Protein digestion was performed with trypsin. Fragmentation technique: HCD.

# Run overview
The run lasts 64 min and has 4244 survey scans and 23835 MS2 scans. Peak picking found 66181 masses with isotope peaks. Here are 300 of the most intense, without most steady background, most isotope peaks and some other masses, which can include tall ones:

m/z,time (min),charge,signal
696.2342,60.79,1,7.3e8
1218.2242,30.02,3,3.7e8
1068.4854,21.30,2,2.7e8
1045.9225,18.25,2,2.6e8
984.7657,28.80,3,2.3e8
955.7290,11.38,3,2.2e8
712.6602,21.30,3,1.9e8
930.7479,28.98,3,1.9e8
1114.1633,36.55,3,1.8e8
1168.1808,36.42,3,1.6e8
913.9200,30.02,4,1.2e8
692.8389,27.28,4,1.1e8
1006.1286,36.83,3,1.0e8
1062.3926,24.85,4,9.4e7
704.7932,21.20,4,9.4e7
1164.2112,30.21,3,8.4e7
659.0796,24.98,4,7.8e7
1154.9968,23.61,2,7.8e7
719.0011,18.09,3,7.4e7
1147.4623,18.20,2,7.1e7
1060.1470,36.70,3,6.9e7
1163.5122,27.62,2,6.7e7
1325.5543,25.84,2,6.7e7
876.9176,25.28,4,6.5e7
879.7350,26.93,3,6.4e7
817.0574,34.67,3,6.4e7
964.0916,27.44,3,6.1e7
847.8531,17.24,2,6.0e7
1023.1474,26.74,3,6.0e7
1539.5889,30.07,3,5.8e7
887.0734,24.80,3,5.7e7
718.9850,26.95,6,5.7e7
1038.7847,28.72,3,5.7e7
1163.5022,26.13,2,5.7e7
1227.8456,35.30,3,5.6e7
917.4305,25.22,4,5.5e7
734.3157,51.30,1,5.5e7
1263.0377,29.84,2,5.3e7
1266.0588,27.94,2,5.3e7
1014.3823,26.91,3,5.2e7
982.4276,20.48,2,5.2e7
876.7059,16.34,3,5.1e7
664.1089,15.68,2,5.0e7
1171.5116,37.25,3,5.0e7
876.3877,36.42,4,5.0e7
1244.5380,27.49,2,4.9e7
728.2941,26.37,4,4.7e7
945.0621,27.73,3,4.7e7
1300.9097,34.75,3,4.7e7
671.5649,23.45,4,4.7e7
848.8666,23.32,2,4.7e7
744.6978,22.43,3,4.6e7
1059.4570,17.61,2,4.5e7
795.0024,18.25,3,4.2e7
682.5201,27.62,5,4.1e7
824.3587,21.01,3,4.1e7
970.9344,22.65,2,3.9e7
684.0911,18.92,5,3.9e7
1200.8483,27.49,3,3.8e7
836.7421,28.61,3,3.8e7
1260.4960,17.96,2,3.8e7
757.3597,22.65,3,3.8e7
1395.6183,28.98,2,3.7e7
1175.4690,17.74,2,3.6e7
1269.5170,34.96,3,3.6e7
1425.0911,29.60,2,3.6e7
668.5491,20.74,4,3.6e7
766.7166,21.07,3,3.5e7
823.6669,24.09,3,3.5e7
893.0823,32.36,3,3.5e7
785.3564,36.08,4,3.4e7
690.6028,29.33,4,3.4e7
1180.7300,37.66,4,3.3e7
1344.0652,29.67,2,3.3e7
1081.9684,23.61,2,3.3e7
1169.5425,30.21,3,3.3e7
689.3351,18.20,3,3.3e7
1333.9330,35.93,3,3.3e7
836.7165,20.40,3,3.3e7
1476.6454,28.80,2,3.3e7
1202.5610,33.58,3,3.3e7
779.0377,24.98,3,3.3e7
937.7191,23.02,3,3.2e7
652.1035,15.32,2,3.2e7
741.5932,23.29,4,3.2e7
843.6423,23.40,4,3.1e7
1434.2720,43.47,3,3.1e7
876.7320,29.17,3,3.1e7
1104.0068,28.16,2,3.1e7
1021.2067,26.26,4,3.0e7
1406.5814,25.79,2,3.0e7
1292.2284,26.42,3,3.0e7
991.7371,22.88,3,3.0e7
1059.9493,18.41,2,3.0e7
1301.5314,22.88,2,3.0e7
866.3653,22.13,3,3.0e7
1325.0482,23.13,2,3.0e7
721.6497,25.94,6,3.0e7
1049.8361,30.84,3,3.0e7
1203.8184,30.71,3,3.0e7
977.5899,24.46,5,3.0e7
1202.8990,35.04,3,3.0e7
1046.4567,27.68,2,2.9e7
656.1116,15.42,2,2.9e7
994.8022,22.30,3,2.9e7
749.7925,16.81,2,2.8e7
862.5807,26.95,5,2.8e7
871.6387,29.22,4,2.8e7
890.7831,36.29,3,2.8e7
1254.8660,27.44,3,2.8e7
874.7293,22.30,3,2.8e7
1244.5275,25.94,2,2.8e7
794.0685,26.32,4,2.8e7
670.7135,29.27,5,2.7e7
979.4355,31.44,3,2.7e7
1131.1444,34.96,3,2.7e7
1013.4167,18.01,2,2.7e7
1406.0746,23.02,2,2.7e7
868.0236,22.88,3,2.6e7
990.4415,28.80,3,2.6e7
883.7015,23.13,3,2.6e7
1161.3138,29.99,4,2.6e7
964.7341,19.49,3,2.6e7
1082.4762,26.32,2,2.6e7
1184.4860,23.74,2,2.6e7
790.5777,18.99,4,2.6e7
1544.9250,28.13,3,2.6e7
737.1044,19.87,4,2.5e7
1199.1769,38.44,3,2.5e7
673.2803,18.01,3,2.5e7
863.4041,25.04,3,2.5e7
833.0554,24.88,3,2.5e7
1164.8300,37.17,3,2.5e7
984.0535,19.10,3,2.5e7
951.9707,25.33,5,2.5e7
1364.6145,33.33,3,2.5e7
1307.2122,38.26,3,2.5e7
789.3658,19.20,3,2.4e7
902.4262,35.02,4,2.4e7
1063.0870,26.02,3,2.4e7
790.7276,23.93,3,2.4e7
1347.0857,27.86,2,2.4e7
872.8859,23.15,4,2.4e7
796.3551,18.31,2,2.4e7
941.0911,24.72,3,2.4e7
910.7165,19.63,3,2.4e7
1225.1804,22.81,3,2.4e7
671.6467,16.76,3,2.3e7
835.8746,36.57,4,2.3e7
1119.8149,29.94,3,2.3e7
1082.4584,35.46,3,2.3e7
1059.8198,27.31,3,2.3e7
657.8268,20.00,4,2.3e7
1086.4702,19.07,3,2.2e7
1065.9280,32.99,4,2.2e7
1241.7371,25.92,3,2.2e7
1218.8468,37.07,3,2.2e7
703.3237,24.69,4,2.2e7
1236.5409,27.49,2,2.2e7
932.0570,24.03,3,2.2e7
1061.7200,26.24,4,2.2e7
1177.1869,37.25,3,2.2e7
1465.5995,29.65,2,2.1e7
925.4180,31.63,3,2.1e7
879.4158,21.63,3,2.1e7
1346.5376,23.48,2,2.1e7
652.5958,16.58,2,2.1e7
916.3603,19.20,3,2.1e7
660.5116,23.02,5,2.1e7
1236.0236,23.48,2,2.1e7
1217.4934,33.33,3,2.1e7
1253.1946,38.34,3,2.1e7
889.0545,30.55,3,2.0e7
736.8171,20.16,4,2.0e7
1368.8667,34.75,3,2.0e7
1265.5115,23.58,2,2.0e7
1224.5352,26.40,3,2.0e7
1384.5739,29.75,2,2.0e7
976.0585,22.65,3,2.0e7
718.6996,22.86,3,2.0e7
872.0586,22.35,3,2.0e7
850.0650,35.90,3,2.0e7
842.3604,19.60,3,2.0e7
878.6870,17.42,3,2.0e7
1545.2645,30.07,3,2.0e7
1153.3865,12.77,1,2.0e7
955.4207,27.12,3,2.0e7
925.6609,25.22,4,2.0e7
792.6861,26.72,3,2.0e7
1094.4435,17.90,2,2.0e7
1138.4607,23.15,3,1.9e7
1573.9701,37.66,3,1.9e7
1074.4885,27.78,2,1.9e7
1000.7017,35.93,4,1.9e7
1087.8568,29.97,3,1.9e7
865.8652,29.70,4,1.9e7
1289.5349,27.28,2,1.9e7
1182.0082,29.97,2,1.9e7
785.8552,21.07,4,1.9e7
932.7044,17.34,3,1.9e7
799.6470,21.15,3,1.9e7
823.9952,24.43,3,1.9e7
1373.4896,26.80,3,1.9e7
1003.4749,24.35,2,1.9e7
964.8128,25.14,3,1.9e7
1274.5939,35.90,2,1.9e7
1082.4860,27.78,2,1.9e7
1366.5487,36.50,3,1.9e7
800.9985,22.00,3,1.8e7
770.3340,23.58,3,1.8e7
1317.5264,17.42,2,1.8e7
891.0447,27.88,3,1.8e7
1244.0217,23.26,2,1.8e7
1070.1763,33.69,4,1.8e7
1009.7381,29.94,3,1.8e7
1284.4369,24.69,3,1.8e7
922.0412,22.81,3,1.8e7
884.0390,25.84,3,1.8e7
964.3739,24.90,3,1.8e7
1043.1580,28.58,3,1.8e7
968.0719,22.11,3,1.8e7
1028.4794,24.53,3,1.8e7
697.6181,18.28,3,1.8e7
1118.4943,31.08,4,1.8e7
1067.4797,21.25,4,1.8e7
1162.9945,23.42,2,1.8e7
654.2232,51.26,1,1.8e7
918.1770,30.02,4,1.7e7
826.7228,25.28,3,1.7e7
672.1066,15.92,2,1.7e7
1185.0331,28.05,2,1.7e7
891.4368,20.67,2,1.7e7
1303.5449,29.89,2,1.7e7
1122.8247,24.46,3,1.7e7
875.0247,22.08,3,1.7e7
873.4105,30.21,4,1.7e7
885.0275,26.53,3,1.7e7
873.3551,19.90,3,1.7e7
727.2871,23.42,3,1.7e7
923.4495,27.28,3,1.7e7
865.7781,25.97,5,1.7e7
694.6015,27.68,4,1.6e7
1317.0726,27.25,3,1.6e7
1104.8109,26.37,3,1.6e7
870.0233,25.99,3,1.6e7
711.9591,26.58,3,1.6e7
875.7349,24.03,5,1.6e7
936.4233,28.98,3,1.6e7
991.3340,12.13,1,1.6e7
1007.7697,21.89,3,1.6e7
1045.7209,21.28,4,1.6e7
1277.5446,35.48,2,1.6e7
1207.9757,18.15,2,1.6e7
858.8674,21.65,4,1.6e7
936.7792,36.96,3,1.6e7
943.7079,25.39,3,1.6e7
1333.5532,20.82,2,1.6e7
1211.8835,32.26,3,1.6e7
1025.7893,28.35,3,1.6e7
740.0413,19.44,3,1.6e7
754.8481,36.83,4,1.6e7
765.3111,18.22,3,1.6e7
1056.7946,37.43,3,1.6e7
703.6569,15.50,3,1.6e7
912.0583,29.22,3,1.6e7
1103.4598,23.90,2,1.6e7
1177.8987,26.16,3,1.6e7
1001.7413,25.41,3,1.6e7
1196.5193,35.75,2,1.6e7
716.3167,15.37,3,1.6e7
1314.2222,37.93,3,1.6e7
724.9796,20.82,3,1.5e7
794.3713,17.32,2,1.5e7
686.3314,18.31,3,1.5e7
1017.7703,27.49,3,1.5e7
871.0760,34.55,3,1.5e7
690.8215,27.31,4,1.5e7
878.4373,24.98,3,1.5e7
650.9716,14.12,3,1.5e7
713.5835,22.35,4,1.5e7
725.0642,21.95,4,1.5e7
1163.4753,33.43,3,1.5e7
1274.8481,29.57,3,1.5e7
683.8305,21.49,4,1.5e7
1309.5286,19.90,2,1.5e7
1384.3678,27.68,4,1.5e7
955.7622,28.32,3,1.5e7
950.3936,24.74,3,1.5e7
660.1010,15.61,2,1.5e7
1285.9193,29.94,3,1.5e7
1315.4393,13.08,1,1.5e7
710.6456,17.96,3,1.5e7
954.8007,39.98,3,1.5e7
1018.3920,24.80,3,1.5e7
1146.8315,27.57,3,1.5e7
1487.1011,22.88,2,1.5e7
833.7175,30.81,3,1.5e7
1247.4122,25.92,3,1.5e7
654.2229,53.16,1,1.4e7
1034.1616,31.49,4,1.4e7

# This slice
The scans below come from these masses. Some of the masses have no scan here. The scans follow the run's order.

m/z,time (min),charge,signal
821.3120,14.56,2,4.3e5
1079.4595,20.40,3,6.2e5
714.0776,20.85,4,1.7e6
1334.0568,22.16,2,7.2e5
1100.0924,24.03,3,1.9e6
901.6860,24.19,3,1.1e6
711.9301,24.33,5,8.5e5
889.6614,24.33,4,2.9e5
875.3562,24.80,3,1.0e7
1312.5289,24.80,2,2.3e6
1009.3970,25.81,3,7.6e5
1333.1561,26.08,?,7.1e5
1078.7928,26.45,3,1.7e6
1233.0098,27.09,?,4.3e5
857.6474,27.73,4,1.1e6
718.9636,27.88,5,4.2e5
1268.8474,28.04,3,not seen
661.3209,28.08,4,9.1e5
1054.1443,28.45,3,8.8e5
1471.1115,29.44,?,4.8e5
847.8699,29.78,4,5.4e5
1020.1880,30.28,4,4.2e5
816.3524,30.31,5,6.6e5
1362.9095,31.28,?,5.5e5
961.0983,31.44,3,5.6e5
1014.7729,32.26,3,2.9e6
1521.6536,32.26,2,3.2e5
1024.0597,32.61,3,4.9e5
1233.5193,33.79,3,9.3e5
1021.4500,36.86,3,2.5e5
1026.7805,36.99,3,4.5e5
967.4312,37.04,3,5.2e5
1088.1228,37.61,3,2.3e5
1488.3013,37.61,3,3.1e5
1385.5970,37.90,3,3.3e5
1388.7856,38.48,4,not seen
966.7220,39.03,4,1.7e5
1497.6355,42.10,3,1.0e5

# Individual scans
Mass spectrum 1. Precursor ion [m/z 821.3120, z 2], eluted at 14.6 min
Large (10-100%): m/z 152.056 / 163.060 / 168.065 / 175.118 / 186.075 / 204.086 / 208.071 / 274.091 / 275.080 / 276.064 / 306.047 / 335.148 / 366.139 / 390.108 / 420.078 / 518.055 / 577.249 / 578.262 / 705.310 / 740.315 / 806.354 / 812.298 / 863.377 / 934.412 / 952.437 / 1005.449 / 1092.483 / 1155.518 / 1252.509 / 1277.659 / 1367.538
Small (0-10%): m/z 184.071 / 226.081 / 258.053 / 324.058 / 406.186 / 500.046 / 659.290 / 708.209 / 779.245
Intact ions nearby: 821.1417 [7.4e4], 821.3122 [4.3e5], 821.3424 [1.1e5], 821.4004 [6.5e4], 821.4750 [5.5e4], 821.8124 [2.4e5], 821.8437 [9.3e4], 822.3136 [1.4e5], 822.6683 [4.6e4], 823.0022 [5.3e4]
Best candidate: NC(cam)DC(cam)SAAGTQGNAC(cam)R
Certainty: 99%
Assignments: 175.118: y1, 258.053: b2-NH3, 275.080: b2, 276.064: C(cam)D internal, 335.148: y2, 390.108: b3, 406.186: y3, 577.249: y5, 705.310: y6, 708.209: b6, 779.245: b7, 806.354: y7, 812.298: parent-H2O^2, 863.377: y8, 934.412: y9, 1005.449: y10, 1092.483: y11, 1252.509: y12, 1367.538: y13

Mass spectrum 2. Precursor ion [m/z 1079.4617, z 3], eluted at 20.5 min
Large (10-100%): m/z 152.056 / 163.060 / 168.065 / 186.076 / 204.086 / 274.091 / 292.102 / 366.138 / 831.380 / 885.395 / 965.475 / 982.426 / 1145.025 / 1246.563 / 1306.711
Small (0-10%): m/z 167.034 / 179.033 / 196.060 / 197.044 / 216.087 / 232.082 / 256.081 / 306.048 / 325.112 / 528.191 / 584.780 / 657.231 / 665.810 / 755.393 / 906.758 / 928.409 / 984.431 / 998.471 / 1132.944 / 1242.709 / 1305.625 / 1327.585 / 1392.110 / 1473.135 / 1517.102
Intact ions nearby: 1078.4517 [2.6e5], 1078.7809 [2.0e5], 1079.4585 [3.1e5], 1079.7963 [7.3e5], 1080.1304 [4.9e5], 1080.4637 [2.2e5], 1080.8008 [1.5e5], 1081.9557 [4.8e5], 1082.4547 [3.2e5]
Best candidate: no peptide assigned

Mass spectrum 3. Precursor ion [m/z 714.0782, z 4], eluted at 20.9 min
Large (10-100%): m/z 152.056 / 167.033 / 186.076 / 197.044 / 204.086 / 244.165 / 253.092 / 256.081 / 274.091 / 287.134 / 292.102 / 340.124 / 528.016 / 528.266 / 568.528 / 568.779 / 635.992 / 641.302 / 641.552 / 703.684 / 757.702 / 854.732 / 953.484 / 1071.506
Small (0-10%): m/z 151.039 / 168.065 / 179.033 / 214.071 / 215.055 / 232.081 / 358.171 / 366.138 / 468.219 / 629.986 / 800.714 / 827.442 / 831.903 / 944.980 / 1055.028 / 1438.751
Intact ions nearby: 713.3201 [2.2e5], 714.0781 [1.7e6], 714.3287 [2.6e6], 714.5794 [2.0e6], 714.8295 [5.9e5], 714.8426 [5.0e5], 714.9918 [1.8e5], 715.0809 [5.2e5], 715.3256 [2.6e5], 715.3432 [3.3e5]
Best candidate: unknown

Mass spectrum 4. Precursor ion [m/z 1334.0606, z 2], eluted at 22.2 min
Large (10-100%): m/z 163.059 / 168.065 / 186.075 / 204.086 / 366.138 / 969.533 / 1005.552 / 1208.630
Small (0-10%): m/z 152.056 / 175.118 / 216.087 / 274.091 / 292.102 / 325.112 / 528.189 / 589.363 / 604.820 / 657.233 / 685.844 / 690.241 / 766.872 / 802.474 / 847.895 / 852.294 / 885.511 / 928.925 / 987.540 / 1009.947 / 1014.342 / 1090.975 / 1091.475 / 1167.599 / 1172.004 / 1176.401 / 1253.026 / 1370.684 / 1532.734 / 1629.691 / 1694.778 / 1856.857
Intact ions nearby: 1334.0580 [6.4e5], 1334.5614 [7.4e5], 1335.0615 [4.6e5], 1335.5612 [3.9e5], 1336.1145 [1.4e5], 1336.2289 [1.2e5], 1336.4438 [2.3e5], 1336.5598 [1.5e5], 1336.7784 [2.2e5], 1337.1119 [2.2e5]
Best candidate: NVTLLSR with an N-glycan of about 1865 Da, composition not settled
Certainty: 90%
Assignments: 168.065: oxonium HexNAc-2H2O, 175.118: y1, 186.075: oxonium HexNAc-H2O, 204.086: oxonium HexNAc, 366.138: oxonium HexHexNAc, 528.189: oxonium Hex2HexNAc, 589.363: y5, 604.820: Y2^2, 685.844: Y3^2, 766.872: Y4^2, 802.474: Y0, 847.895: Y5^2, 1005.552: Y1, 1208.630: Y2, 1370.684: Y3, 1532.734: Y4, 1694.778: Y5

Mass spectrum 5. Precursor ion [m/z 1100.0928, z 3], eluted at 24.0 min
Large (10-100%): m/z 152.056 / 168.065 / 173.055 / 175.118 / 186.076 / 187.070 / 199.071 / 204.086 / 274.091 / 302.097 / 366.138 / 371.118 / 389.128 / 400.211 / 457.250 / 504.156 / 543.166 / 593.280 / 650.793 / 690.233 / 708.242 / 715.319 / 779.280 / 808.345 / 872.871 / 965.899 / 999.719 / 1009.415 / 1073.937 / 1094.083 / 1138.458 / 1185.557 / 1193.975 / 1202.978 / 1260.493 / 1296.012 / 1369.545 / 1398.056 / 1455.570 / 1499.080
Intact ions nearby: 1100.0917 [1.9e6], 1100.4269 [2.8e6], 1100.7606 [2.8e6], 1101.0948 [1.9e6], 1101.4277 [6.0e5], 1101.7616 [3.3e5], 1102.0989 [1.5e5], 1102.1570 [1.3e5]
Best candidate: DGESDGFADEEESGEEGEEDQEEGREPGAGR
Certainty: 99%
Assignments: 173.055: b2, 175.118: y1, 187.070: GE internal, 302.097: b3, 371.118: b4-H2O, 389.128: b4, 400.211: y8^2, 457.250: y5, 504.156: b5, 543.166: b6-H2O, 593.280: y11^2, 650.793: y12^2, 690.233: b7-H2O, 708.242: b7, 715.319: y13^2, 779.280: b8, 808.345: y15^2, 872.871: y16^2, 965.899: y18^2, 999.719: y28^3, 1009.415: y19^2, 1073.937: y20^2, 1094.083: parent-H2O^3, 1138.458: y21^2, 1185.557: y11, 1193.975: y22-H2O^2, 1202.978: y22^2, 1260.493: y23^2, 1296.012: y24^2, 1369.545: y25^2, 1398.056: y26^2, 1455.570: y27^2, 1499.080: y28^2

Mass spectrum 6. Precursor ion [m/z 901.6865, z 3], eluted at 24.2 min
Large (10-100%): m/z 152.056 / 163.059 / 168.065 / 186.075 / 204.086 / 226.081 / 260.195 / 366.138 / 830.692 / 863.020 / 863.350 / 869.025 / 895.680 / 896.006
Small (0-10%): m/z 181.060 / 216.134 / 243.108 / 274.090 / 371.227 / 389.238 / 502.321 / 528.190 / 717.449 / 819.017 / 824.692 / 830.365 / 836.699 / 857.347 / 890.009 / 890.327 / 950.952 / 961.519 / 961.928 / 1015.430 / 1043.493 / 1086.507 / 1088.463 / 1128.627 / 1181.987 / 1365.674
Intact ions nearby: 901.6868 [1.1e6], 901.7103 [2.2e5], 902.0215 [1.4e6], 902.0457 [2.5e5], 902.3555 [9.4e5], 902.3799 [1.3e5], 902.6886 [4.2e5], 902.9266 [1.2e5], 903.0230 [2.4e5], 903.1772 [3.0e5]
Best candidate: QNGS(ph)NDSDRYS(ph)DNEEDSKIELK
Certainty: 25%
Also possible: QNGS(ph)NDS(ph)DRYSDNEEDSKIELK (20%); QNGSNDS(ph)DRYS(ph)DNEEDSKIELK (15%); QNGS(ph)NDSDRY(ph)SDNEEDSKIELK (5%); anything else (35%)
Localization is not certain.
Assignments, assuming the first: 216.134: SK internal, 226.081: b2-NH3, 243.108: b2, 260.195: y2, 371.227: y3-H2O, 389.238: y3, 502.321: y4, 717.449: y6, 869.025: parent-H3PO4^3, 895.680: parent-H2O^3, 896.006: parent-NH3^3, 961.519: y8, 1181.987: y20-H3PO4^2

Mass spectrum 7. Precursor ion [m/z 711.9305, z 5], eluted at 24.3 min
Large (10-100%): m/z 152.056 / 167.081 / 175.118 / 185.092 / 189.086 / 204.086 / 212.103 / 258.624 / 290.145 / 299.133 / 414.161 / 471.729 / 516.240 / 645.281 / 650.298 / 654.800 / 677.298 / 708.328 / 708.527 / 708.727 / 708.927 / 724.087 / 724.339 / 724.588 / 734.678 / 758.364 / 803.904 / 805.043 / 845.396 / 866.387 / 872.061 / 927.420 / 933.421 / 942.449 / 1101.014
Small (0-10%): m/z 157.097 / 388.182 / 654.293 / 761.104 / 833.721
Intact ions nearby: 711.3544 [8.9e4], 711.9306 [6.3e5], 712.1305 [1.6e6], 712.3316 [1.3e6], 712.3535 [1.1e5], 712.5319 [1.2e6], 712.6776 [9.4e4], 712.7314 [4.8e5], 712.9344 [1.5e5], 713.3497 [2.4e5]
Best candidate: STQAWNQHSGVVRPDGHSQGAPNSDPSLEPEDR
Certainty: 90%
Assignments: 157.097: GV internal, 167.081: PS-H2O internal, 175.118: y1, 185.092: PS internal, 189.086: b2, 212.103: PN internal, 258.624: y4^2, 290.145: y2, 299.133: b3-H2O, 388.182: b4, 414.161: PNSD internal, 471.729: y8^2, 516.240: y4, 645.281: y5, 708.328: parent-H2O^5, 708.527: parent-NH3^5, 708.727: parent-NH3^5 M+1, 708.927: parent-NH3^5 M+2, 758.364: y6, 833.721: b24^3, 845.396: y7, 872.061: b25^3, 933.421: b27^3, 942.449: y8, 1101.014: b21^2

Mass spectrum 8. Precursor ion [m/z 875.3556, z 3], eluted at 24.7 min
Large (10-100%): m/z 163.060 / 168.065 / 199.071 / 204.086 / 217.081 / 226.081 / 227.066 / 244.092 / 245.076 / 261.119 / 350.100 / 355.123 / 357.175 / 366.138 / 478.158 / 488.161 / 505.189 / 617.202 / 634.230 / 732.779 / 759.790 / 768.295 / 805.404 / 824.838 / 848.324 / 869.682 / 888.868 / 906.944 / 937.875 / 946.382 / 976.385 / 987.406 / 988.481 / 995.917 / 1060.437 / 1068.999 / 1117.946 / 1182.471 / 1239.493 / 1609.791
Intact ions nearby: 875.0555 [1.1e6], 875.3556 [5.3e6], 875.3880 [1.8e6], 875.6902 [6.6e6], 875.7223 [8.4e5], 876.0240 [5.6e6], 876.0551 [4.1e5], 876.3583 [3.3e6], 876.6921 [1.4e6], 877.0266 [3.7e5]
Best candidate: SDM(ox)QGDGEEQNKEALQDVEDENQ
Certainty: 99%
Assignments: 217.081: ED-CO internal, 227.066: ED-H2O internal, 244.092: y2-NH3, 245.076: ED internal, 261.119: y2, 350.100: b3, 357.175: LQD internal, 478.158: b4, 488.161: y4-NH3, 505.189: y4, 617.202: y5-NH3, 634.230: y5, 732.779: b13^2, 759.790: b14-NH3^2, 768.295: b14^2, 824.838: b15^2, 848.324: y7, 869.682: parent-NH3^3, 888.868: b16^2, 937.875: b17-NH3^2, 946.382: b17^2, 976.385: y8, 987.406: b18-NH3^2, 995.917: b18^2, 1060.437: b19^2, 1117.946: b20^2, 1182.471: b21^2, 1239.493: b22^2

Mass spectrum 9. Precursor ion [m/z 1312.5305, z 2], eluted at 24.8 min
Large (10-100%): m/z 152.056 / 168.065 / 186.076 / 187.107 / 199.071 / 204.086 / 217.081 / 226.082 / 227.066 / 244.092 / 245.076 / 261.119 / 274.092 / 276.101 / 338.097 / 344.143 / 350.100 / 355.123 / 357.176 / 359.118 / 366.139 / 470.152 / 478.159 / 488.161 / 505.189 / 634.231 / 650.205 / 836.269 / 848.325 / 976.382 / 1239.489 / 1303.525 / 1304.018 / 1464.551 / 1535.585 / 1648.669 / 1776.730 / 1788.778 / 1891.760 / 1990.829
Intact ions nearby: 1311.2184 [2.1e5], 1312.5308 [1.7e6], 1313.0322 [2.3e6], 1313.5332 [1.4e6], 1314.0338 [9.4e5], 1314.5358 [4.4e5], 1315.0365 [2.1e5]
The same neutral mass as scan 8, at another charge and at about the same time. Recurring here: that scan's b3, b4, b22^2, y2, y4, y5, y7 and y8.
Best candidate: SDM(ox)QGDGEEQNKEALQDVEDENQ
Certainty: 99%
Assignments: 217.081: ED-CO internal, 227.066: ED-H2O internal, 244.092: y2-NH3, 245.076: ED internal, 261.119: y2, 276.101: M(ox)Q internal, 344.143: DVE internal, 350.100: b3, 357.176: LQD internal, 359.118: DEN internal, 478.159: b4, 488.161: y4-NH3, 505.189: y4, 634.231: y5, 650.205: b6, 836.269: b8, 848.325: y7, 976.382: y8, 1239.489: b22^2, 1303.525: parent-H2O^2, 1304.018: parent-NH3^2, 1464.551: b13, 1535.585: b14, 1648.669: b15, 1776.730: b16, 1788.778: y15, 1891.760: b17, 1990.829: b18

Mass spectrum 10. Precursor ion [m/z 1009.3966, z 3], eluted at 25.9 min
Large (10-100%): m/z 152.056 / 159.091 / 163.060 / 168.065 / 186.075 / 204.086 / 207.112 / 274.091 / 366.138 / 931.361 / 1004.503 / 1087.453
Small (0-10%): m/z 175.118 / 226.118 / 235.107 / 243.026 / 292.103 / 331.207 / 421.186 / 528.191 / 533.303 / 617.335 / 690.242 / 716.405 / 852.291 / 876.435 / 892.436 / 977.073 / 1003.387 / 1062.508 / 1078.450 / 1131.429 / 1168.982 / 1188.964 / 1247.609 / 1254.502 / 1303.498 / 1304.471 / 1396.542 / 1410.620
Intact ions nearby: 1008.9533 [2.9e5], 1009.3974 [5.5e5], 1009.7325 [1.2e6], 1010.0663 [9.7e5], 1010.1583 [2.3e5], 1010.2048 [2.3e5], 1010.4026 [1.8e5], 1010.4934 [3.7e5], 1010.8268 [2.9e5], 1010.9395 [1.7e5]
Best candidate: SFWTQDSDENEQEQQS(ph)DTEEGSNKK
Certainty: 75%
Also possible: SFWTQDS(ph)DENEQEQQSDTEEGSNKK (15%); anything else (10%)
Localization is not certain.
Assignments, assuming the first: 159.091: immonium W, 207.112: a2, 235.107: b2, 421.186: b3, 533.303: y5, 892.436: y8, 931.361: y23^3, 1003.387: parent-H2O^3, 1131.429: y19^2, 1254.502: y22-H3PO4^2, 1303.498: y22^2, 1396.542: y23^2

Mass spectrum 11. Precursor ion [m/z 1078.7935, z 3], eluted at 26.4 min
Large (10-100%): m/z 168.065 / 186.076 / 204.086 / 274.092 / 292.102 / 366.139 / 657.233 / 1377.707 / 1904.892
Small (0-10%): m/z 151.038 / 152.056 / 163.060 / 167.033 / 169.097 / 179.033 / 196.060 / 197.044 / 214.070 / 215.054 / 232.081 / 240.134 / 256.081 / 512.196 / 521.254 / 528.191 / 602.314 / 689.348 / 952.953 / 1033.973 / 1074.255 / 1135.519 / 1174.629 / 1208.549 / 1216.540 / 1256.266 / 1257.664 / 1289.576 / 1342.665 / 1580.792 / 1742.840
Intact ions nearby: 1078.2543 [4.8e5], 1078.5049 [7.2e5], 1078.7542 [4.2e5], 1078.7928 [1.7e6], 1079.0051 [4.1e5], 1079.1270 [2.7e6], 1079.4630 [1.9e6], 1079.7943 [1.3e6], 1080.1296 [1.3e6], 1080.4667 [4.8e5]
Best candidate: no confident match

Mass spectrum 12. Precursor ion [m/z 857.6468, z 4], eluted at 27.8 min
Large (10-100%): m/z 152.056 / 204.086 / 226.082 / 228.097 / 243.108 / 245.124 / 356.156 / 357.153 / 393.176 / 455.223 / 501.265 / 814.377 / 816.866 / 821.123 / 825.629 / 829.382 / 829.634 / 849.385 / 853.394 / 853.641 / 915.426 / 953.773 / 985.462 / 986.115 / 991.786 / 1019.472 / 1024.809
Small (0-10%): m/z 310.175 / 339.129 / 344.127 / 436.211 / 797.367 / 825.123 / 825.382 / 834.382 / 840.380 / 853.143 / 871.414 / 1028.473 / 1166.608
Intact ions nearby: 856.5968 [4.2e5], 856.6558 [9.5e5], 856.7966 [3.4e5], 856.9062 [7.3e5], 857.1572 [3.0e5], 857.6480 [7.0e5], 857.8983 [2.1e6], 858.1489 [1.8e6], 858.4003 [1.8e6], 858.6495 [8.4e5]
Best candidate: (ac)-ANQVNGNAVQLKEEEEPMDTSSVTHTEHYK
Certainty: 90%
Assignments: 228.097: b2, 243.108: NQ internal, 310.175: y2, 339.129: b3-NH3, 344.127: PMD internal, 356.156: b3, 357.153: NGNA internal, 455.223: b4, 797.367: y20^3, 814.377: y6, 816.866: y14^2, 825.382: b15-NH3^2, 829.382: y29^4, 829.634: y29^4 M+1, 853.143: parent-H2O^4, 853.394: parent-NH3^4, 853.641: parent-NH3^4 M+1, 915.426: y7, 953.773: y25^3, 991.786: y26^3, 1024.809: y27^3

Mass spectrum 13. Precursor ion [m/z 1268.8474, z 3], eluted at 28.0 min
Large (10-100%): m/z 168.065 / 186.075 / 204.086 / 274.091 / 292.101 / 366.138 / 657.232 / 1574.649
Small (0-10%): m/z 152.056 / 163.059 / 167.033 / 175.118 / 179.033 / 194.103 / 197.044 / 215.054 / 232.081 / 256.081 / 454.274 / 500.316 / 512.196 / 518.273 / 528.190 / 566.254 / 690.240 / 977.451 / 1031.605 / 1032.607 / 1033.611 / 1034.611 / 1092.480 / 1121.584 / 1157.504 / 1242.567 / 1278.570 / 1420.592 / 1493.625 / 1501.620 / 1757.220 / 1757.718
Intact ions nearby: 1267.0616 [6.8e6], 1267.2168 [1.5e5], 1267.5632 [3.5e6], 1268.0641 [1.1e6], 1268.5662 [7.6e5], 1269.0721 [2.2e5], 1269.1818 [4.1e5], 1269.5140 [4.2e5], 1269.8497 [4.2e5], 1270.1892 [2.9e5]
Best candidate: unidentified

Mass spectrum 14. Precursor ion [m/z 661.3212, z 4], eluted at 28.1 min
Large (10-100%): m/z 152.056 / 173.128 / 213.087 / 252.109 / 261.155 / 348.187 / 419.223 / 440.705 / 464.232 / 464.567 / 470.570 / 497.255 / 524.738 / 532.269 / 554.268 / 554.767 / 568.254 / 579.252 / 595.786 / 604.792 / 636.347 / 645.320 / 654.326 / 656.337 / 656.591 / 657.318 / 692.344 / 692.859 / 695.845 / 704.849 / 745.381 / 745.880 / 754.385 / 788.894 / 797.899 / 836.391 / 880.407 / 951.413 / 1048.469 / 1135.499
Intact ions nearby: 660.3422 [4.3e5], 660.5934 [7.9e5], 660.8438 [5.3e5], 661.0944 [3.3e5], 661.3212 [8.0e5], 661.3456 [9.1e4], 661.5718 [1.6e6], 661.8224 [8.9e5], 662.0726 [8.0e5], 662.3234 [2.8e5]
Best candidate: NHIGHTGYLNTVTVSPDGSLC(cam)ASGGK
Certainty: 99%
Assignments: 213.087: PD internal, 252.109: b2, 261.155: y3, 348.187: y4, 419.223: y5, 440.705: b8^2, 524.738: y11^2, 532.269: b15^3, 554.268: b10^2, 554.767: b10^2 M+1, 568.254: y12^2, 579.252: y6, 595.786: b11-H2O^2, 604.792: b11^2, 645.320: b12-H2O^2, 654.326: b12^2, 692.344: y7, 695.845: b13-H2O^2, 704.849: b13^2, 745.381: b14-H2O^2, 754.385: b14^2, 788.894: b15-H2O^2, 797.899: b15^2, 836.391: y9, 880.407: b8, 951.413: y10, 1048.469: y11, 1135.499: y12

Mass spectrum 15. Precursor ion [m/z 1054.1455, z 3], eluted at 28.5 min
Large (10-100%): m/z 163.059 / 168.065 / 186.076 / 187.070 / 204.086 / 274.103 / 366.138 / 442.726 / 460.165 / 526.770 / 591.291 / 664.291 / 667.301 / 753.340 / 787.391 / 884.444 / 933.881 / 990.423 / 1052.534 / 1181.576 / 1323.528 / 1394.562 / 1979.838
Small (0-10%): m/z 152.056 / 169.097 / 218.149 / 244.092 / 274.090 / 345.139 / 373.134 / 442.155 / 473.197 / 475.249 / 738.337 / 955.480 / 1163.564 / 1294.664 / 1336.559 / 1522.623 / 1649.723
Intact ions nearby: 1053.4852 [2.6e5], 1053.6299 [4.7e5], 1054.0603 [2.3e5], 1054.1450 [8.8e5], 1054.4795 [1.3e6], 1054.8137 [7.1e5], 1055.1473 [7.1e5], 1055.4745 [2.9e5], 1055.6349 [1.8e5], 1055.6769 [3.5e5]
Best candidate: GEGESPPVN(-nh3)GTDEAAGATGDAIEPAPPSQGAEAK
Certainty: 35%
Also possible: anything else (65%)
Assignments: 169.097: PA internal, 187.070: b2, 218.149: y2, 244.092: b3, 274.103: GES internal, 345.139: a4, 373.134: b4, 442.155: b5-H2O, 442.726: y9^2, 460.165: b5, 475.249: y5, 526.770: y11^2, 591.291: y12^2, 753.340: b8, 787.391: y8, 884.444: y9, 955.480: y10, 1052.534: y11, 1163.564: y12-H2O, 1181.576: y12, 1294.664: y13, 1323.528: b14, 1394.562: b15, 1522.623: b17, 1979.838: b22

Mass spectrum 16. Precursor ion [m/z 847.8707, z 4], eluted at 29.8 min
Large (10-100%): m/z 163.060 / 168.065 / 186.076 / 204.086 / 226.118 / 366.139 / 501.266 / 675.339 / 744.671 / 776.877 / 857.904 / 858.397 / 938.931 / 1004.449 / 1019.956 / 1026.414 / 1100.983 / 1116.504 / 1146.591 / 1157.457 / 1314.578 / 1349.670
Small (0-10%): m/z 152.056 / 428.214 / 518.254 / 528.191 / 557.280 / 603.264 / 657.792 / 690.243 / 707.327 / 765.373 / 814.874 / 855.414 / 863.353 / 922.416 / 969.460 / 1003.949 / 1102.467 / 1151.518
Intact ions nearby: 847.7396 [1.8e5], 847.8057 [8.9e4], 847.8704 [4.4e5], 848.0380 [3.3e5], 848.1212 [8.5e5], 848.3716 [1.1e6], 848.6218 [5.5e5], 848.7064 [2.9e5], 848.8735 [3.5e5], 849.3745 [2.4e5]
Best candidate: TGAGDMTTQYMPQYQSSQVYGDVDAHSTHGR
Certainty: 90%
Assignments: 557.280: y5, 657.792: y12^2, 707.327: y13^2, 744.671: y20^3, 765.373: y7, 814.874: y15^2, 863.353: b9, 922.416: y17^2, 1003.949: y18^2, 1004.449: y18^2 M+1, 1026.414: b10, 1116.504: y20^2, 1151.518: y11, 1157.457: b11, 1314.578: y12

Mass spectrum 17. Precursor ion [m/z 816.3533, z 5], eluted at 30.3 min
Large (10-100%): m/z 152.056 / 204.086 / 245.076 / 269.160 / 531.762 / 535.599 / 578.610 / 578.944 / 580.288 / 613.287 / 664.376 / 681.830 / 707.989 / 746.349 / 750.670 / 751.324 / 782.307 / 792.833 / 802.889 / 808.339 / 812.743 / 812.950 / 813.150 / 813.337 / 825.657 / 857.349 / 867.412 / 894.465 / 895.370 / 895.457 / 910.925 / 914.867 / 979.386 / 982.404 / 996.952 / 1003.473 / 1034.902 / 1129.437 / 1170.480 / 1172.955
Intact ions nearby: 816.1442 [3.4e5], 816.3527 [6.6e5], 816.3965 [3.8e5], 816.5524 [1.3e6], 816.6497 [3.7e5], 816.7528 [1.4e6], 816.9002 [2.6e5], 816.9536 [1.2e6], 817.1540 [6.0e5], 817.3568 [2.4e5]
Best candidate: LKDLGHPVEEEDELESGDQEDEDDESEDPGKDLDHI
Certainty: 90%
Assignments: 245.076: ED internal, 269.160: y2, 535.599: b14^3, 578.610: b15^3, 578.944: b15^3 M+1, 613.287: y11^2, 664.376: b6, 681.830: b12^2, 746.349: b13^2, 750.670: b20^3, 782.307: y21^3, 792.833: y14^2, 802.889: b14^2, 812.743: parent-H2O^5, 812.950: parent-NH3^5, 813.150: parent-NH3^5 M+1, 857.349: y15^2, 867.412: b15^2, 894.465: y8, 910.925: b16^2, 914.867: y16^2, 979.386: y17^2, 996.952: b18^2, 1034.902: y18-NH3^2, 1129.437: y20^2, 1172.955: y21^2

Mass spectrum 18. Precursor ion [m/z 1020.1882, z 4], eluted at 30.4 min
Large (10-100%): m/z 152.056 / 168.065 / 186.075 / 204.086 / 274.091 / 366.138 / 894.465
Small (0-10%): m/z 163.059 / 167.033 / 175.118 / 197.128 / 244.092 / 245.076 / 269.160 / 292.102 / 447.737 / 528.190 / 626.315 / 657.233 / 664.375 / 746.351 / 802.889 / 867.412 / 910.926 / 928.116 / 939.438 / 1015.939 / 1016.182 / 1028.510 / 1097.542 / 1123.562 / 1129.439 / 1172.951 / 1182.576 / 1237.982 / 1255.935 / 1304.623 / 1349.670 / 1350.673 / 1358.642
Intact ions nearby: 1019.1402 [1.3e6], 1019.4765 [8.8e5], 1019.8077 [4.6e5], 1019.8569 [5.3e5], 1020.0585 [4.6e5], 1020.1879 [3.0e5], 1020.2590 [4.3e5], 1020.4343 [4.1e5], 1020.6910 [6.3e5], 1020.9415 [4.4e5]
Same neutral mass as scan 17, at another charge and at about the same time. Recurring here: scan 17's b13^2, b14^2, b15^2, b16^2, y2, y8, y20^2 and y21^2.
Best candidate: LKDLGHPVEEEDELESGDQEDEDDESEDPGKDLDHI
Certainty: 60%
Also possible: anything else (40%)
Assignments: 269.160: y2, 447.737: y8^2, 664.375: b6, 746.351: b13^2, 802.889: b14^2, 867.412: b15^2, 894.465: y8, 910.926: b16^2, 939.438: b17^2, 1015.939: parent-NH3^4, 1016.182: parent-NH3^4 M+1, 1129.439: y20^2, 1172.951: y21^2

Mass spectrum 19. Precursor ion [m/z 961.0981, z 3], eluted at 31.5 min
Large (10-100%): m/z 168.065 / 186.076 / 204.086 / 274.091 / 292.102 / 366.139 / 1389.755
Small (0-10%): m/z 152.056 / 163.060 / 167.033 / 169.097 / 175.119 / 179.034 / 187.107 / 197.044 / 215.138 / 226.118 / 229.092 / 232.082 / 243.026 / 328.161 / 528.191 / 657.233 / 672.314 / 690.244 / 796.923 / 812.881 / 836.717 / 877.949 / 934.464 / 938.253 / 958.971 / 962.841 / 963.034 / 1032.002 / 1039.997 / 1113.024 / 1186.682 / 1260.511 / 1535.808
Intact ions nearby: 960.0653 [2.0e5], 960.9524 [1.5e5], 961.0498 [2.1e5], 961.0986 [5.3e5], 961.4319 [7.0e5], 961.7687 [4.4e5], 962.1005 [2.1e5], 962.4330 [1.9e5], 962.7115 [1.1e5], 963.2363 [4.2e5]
Best candidate: NNVITLN(HexNAc3Hex4Fuc1NeuAc1)ITGK
Certainty: 90%
Assignments: 168.065: oxonium HexNAc-2H2O, 186.076: oxonium HexNAc-H2O, 187.107: y2-NH3, 204.086: oxonium HexNAc, 215.138: IT internal, 229.092: b2, 274.091: oxonium NeuAc-H2O, 292.102: oxonium NeuAc, 328.161: b3, 366.139: oxonium HexHexNAc, 528.191: oxonium Hex2HexNAc, 657.233: oxonium HexHexNAcNeuAc, 796.923: Y2^2, 877.949: Y3^2, 958.971: Y4^2, 1039.997: Y5^2, 1186.682: Y0, 1389.755: Y1, 1535.808: Y1+Fuc

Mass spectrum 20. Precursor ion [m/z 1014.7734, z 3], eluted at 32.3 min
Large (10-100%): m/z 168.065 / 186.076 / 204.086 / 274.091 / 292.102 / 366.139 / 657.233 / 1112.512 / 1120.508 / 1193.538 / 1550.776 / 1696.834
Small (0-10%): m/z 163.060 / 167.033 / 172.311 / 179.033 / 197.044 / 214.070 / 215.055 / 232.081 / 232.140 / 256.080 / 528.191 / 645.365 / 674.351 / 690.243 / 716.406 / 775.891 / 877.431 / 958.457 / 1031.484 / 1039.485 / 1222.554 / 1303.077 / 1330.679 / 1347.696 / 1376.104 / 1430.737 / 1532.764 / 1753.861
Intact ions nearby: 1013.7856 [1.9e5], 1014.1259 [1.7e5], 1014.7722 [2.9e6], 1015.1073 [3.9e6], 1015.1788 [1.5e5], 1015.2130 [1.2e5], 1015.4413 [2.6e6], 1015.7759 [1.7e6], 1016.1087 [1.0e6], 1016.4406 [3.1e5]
Best candidate: ALGFEN(HexNAc3Hex4Fuc1NeuAc1)ATQALGR
Certainty: 90%
Assignments: 168.065: oxonium HexNAc-2H2O, 186.076: oxonium HexNAc-H2O, 204.086: oxonium HexNAc, 232.140: y2, 274.091: oxonium NeuAc-H2O, 292.102: oxonium NeuAc, 366.139: oxonium HexHexNAc, 528.191: oxonium Hex2HexNAc, 645.365: y6, 657.233: oxonium HexHexNAcNeuAc, 674.351: Y0^2, 716.406: y7, 775.891: Y1^2, 877.431: Y2^2, 958.457: Y3^2, 1039.485: Y4^2, 1120.508: Y5^2, 1347.696: Y0, 1550.776: Y1, 1696.834: Y1+Fuc, 1753.861: Y2

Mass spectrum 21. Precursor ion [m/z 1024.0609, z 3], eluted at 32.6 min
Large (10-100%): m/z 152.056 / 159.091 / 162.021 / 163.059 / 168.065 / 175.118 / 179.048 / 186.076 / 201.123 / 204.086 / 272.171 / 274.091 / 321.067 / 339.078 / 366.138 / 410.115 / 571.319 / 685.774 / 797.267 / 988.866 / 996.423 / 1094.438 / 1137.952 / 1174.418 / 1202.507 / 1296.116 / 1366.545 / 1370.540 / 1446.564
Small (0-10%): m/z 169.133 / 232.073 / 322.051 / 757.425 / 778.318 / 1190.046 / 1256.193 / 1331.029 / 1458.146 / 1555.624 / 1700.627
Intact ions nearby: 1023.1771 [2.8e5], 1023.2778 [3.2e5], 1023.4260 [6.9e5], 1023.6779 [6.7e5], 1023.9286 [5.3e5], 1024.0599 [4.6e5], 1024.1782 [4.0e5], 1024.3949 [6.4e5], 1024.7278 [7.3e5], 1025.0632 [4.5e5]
Best candidate: DIGC(cam)DQHTSC(cam)PVGQTC(cam)C(cam)PSLGGSWAC(cam)C(cam)
Certainty: 90%
Assignments: 159.091: immonium W, 179.048: y1, 201.123: a2, 232.073: AC(cam) internal, 321.067: y2-H2O, 339.078: y2, 410.115: y3, 685.774: b12^2, 778.318: b14^2, 797.267: y7, 988.866: b17^2, 1094.438: y10, 1174.418: b10, 1331.029: b24^2, 1366.545: b25^2, 1370.540: b12, 1446.564: b26^2, 1555.624: b14, 1700.627: y15

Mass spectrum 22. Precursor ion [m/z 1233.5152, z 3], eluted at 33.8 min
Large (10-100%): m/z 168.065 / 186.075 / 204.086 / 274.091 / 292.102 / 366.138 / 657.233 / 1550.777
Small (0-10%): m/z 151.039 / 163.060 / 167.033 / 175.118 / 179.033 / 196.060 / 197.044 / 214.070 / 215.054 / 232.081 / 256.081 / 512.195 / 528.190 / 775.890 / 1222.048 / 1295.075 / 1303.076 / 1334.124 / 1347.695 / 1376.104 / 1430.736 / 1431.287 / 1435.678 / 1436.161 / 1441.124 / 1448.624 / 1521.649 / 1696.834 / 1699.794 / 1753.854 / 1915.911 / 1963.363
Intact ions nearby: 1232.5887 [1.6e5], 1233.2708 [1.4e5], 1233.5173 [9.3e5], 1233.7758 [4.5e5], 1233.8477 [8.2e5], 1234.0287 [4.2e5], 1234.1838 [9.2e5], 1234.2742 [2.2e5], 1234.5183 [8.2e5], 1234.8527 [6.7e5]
Best candidate: no confident match

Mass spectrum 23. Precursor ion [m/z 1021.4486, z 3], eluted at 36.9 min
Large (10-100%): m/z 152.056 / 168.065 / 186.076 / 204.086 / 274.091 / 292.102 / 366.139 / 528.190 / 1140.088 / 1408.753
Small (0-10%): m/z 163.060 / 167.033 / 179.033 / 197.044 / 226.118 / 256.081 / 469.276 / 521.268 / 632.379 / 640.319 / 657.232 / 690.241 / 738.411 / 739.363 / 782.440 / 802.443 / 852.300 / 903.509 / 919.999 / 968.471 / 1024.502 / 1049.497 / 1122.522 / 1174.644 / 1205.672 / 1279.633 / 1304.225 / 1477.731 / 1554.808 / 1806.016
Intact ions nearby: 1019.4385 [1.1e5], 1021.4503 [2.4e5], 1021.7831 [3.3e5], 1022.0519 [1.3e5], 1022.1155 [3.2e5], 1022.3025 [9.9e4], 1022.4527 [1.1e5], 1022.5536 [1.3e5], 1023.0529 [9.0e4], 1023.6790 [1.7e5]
Best candidate: no reliable match

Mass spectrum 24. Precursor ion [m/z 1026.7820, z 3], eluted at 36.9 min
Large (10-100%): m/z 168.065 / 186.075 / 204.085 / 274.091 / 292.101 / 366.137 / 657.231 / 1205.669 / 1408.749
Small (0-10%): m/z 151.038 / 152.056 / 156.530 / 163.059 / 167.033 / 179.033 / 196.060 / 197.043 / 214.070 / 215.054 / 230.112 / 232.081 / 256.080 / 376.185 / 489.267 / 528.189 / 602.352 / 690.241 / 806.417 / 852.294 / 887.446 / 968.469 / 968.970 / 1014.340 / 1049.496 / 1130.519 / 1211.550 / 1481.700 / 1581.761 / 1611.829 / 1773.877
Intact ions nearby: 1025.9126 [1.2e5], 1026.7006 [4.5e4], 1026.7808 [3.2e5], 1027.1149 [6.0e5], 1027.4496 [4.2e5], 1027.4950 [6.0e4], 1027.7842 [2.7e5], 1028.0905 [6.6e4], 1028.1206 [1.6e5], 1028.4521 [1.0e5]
Best candidate: LDFIILN(HexNAc3Hex6NeuAc1)ETK
Certainty: 90%
Assignments: 168.065: oxonium HexNAc-2H2O, 186.075: oxonium HexNAc-H2O, 204.085: oxonium HexNAc, 274.091: oxonium NeuAc-H2O, 292.101: oxonium NeuAc, 366.137: oxonium HexHexNAc, 376.185: b3, 489.267: b4, 528.189: oxonium Hex2HexNAc, 602.352: b5, 657.231: oxonium HexHexNAcNeuAc, 806.417: Y2^2, 887.446: Y3^2, 968.469: Y4^2, 968.970: Y4^2 M+1, 1049.496: Y5^2, 1205.669: Y0, 1408.749: Y1, 1611.829: Y2, 1773.877: Y3

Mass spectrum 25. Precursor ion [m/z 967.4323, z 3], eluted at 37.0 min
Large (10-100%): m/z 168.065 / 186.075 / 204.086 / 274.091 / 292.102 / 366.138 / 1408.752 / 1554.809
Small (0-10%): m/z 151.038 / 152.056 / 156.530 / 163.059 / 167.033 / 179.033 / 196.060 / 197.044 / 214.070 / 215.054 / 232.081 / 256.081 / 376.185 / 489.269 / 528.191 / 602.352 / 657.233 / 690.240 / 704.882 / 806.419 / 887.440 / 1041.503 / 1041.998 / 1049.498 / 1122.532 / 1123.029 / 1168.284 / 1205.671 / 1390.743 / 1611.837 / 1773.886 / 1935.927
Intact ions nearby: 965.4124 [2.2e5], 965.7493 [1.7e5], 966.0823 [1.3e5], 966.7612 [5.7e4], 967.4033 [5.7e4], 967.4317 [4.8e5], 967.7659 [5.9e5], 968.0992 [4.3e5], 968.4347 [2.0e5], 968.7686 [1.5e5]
Best candidate: LDFIILN(HexNAc3Hex4Fuc1NeuAc1)ETK
Certainty: 90%
Assignments: 168.065: oxonium HexNAc-2H2O, 186.075: oxonium HexNAc-H2O, 204.086: oxonium HexNAc, 274.091: oxonium NeuAc-H2O, 292.102: oxonium NeuAc, 366.138: oxonium HexHexNAc, 376.185: b3, 489.269: b4, 528.191: oxonium Hex2HexNAc, 602.352: b5, 657.233: oxonium HexHexNAcNeuAc, 704.882: Y1^2, 806.419: Y2^2, 887.440: Y3^2, 1049.498: Y5^2, 1205.671: Y0, 1408.752: Y1, 1554.809: Y1+Fuc, 1611.837: Y2, 1773.886: Y3, 1935.927: Y4

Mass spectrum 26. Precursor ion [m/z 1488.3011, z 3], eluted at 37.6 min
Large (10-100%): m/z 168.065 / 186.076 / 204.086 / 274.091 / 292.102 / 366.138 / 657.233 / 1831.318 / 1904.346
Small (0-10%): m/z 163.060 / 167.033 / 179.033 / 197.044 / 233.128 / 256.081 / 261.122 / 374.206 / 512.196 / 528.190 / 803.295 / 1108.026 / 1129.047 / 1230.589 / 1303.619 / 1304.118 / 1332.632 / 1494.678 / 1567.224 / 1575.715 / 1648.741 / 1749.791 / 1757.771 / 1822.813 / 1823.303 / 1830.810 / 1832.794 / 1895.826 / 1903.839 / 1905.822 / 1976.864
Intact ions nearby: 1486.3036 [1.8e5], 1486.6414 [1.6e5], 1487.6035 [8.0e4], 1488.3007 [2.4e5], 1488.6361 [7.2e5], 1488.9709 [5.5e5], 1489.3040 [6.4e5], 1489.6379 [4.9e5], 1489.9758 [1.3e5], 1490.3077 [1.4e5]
Best candidate: unidentified

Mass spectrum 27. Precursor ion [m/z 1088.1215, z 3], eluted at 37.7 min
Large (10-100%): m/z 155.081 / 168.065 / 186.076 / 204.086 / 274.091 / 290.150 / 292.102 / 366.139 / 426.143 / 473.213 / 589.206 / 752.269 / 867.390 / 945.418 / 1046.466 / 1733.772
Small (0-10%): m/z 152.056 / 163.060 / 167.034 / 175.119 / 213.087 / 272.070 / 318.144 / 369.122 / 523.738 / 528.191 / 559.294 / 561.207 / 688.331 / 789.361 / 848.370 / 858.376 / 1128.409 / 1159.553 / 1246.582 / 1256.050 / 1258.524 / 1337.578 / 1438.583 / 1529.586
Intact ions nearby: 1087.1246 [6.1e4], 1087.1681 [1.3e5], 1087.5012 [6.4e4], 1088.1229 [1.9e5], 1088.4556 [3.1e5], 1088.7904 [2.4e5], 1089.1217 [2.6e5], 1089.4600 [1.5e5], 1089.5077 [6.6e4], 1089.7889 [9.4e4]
Best candidate: C(cam)Q(-nh3)PGYYGDGFQC(cam)IPDSTSSLTPC(cam)EQQQR
Certainty: 75%
Also possible: anything else (25%)
Assignments: 155.081: PG internal, 175.119: y1, 213.087: PD internal, 272.070: b2, 318.144: PGY internal, 369.122: b3, 426.143: b4, 473.213: y7^2, 523.738: y8^2, 559.294: y4, 589.206: b5, 688.331: y5, 752.269: b6, 848.370: y6, 867.390: y15^2, 945.418: y7, 1046.466: y8, 1128.409: b10, 1159.553: y9, 1246.582: y10, 1256.050: y22^2, 1337.578: y23^2, 1529.586: b13, 1733.772: y15

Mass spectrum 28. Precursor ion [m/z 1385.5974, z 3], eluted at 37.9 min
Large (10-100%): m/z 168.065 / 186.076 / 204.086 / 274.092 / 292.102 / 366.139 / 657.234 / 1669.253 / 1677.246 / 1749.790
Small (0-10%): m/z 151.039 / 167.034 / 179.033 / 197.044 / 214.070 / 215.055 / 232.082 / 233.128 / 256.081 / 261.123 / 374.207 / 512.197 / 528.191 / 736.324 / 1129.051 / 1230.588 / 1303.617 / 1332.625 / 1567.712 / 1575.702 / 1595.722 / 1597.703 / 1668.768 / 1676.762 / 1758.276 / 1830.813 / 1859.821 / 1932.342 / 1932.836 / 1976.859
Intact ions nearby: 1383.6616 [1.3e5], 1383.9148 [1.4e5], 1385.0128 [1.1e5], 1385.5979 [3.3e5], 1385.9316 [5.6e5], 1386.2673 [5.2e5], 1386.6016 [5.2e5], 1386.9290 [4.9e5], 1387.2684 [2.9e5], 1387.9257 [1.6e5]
Best candidate: not identified

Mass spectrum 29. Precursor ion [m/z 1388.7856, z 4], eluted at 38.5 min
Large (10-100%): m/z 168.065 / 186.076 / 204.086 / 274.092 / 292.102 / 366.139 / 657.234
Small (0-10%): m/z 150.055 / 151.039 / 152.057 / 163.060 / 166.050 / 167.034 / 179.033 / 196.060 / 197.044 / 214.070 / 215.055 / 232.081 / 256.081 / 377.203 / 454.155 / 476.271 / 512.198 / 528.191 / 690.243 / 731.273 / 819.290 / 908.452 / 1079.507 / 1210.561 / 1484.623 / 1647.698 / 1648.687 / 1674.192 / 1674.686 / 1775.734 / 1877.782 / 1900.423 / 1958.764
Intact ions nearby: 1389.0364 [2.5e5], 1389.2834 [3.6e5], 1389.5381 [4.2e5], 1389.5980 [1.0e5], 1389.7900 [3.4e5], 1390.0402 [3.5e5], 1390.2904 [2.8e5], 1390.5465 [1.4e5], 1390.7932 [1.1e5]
Best candidate: no confident match

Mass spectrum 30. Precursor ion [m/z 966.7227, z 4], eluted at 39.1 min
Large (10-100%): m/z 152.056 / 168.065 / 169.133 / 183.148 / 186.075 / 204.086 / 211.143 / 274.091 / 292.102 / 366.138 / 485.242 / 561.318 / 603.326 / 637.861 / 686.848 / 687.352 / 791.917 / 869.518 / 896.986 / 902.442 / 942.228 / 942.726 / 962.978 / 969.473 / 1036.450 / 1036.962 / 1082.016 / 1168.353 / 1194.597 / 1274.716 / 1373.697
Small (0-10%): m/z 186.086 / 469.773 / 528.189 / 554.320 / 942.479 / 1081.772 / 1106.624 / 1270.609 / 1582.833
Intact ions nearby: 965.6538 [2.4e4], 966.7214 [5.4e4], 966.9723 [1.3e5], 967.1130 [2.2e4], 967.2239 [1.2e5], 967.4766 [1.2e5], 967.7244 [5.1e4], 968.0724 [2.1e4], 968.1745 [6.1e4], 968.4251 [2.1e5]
Best candidate: GSNPLDGRDS(ph)PSAGGPVGQLEPIPIPAPAS(ph)PGTRPTLK
Certainty: 40%
Also possible: GS(ph)NPLDGRDSPSAGGPVGQLEPIPIPAPAS(ph)PGTRPTLK (10%); anything else (50%)
Localization is not certain.
Assignments, assuming the first: 469.773: y9-H3PO4^2, 637.861: y13-H3PO4^2, 686.848: y13^2, 687.352: y13^2 M+1, 791.917: y15^2, 869.518: y8, 896.986: y17^2, 942.228: parent-H3PO4^4, 942.479: parent-H3PO4^4 M+1, 942.726: parent-H3PO4^4 M+2, 1036.450: b21^2, 1106.624: y11-H3PO4, 1274.716: y13-H3PO4, 1582.833: y15

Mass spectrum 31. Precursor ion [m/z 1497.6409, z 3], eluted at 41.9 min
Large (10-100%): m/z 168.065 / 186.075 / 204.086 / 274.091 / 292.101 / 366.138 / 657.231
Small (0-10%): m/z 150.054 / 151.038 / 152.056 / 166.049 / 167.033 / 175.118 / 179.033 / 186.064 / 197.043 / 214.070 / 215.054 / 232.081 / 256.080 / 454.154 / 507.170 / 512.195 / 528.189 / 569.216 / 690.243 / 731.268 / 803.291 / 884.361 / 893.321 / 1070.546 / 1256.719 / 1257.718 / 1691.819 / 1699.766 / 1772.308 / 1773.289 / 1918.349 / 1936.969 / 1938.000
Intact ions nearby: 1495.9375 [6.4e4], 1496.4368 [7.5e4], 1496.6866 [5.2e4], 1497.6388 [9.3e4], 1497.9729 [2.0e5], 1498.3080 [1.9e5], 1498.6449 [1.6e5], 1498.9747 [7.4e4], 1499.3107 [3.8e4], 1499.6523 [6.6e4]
Best candidate: unknown

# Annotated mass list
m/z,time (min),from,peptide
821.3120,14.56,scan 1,NC(cam)DC(cam)SAAGTQGNAC(cam)R
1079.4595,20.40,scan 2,unknown
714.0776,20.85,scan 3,unknown
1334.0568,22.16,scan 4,NVTLLSR carrying about 1865 Da of N-glycan of unsettled composition
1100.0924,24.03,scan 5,DGESDGFADEEESGEEGEEDQEEGREPGAGR
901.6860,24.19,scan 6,QNGS(ph)NDSDRYS(ph)DNEEDSKIELK (only a guess)
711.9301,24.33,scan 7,STQAWNQHSGVVRPDGHSQGAPNSDPSLEPEDR
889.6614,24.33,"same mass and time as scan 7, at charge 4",STQAWNQHSGVVRPDGHSQGAPNSDPSLEPEDR
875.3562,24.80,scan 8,SDM(ox)QGDGEEQNKEALQDVEDENQ
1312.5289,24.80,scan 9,SDM(ox)QGDGEEQNKEALQDVEDENQ
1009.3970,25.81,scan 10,SFWTQDSDENEQEQQS(ph)DTEEGSNKK (site uncertain)
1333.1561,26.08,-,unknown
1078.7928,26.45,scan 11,unknown
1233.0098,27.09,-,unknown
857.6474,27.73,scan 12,(ac)-ANQVNGNAVQLKEEEEPMDTSSVTHTEHYK
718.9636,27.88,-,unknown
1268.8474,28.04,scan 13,unknown
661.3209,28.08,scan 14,NHIGHTGYLNTVTVSPDGSLC(cam)ASGGK
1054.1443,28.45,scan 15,GEGESPPVN(-nh3)GTDEAAGATGDAIEPAPPSQGAEAK (only a guess)
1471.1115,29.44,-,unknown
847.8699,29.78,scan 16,TGAGDMTTQYMPQYQSSQVYGDVDAHSTHGR
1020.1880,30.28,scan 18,LKDLGHPVEEEDELESGDQEDEDDESEDPGKDLDHI (uncertain)
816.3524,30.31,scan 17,LKDLGHPVEEEDELESGDQEDEDDESEDPGKDLDHI
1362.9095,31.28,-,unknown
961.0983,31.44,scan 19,NNVITLN(HexNAc3Hex4Fuc1NeuAc1)ITGK
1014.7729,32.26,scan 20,ALGFEN(HexNAc3Hex4Fuc1NeuAc1)ATQALGR
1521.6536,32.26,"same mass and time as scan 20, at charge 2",ALGFEN(HexNAc3Hex4Fuc1NeuAc1)ATQALGR
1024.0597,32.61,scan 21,DIGC(cam)DQHTSC(cam)PVGQTC(cam)C(cam)PSLGGSWAC(cam)C(cam)
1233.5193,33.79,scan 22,unknown
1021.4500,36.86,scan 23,unknown
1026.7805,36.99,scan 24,LDFIILN(HexNAc3Hex6NeuAc1)ETK
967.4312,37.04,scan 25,LDFIILN(HexNAc3Hex4Fuc1NeuAc1)ETK
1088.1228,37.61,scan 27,C(cam)Q(-nh3)PGYYGDGFQC(cam)IPDSTSSLTPC(cam)EQQQR (uncertain)
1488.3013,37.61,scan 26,unknown
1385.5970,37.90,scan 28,unknown
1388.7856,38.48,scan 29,unknown
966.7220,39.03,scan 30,GSNPLDGRDS(ph)PSAGGPVGQLEPIPIPAPAS(ph)PGTRPTLK (only a guess)
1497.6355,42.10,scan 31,unknown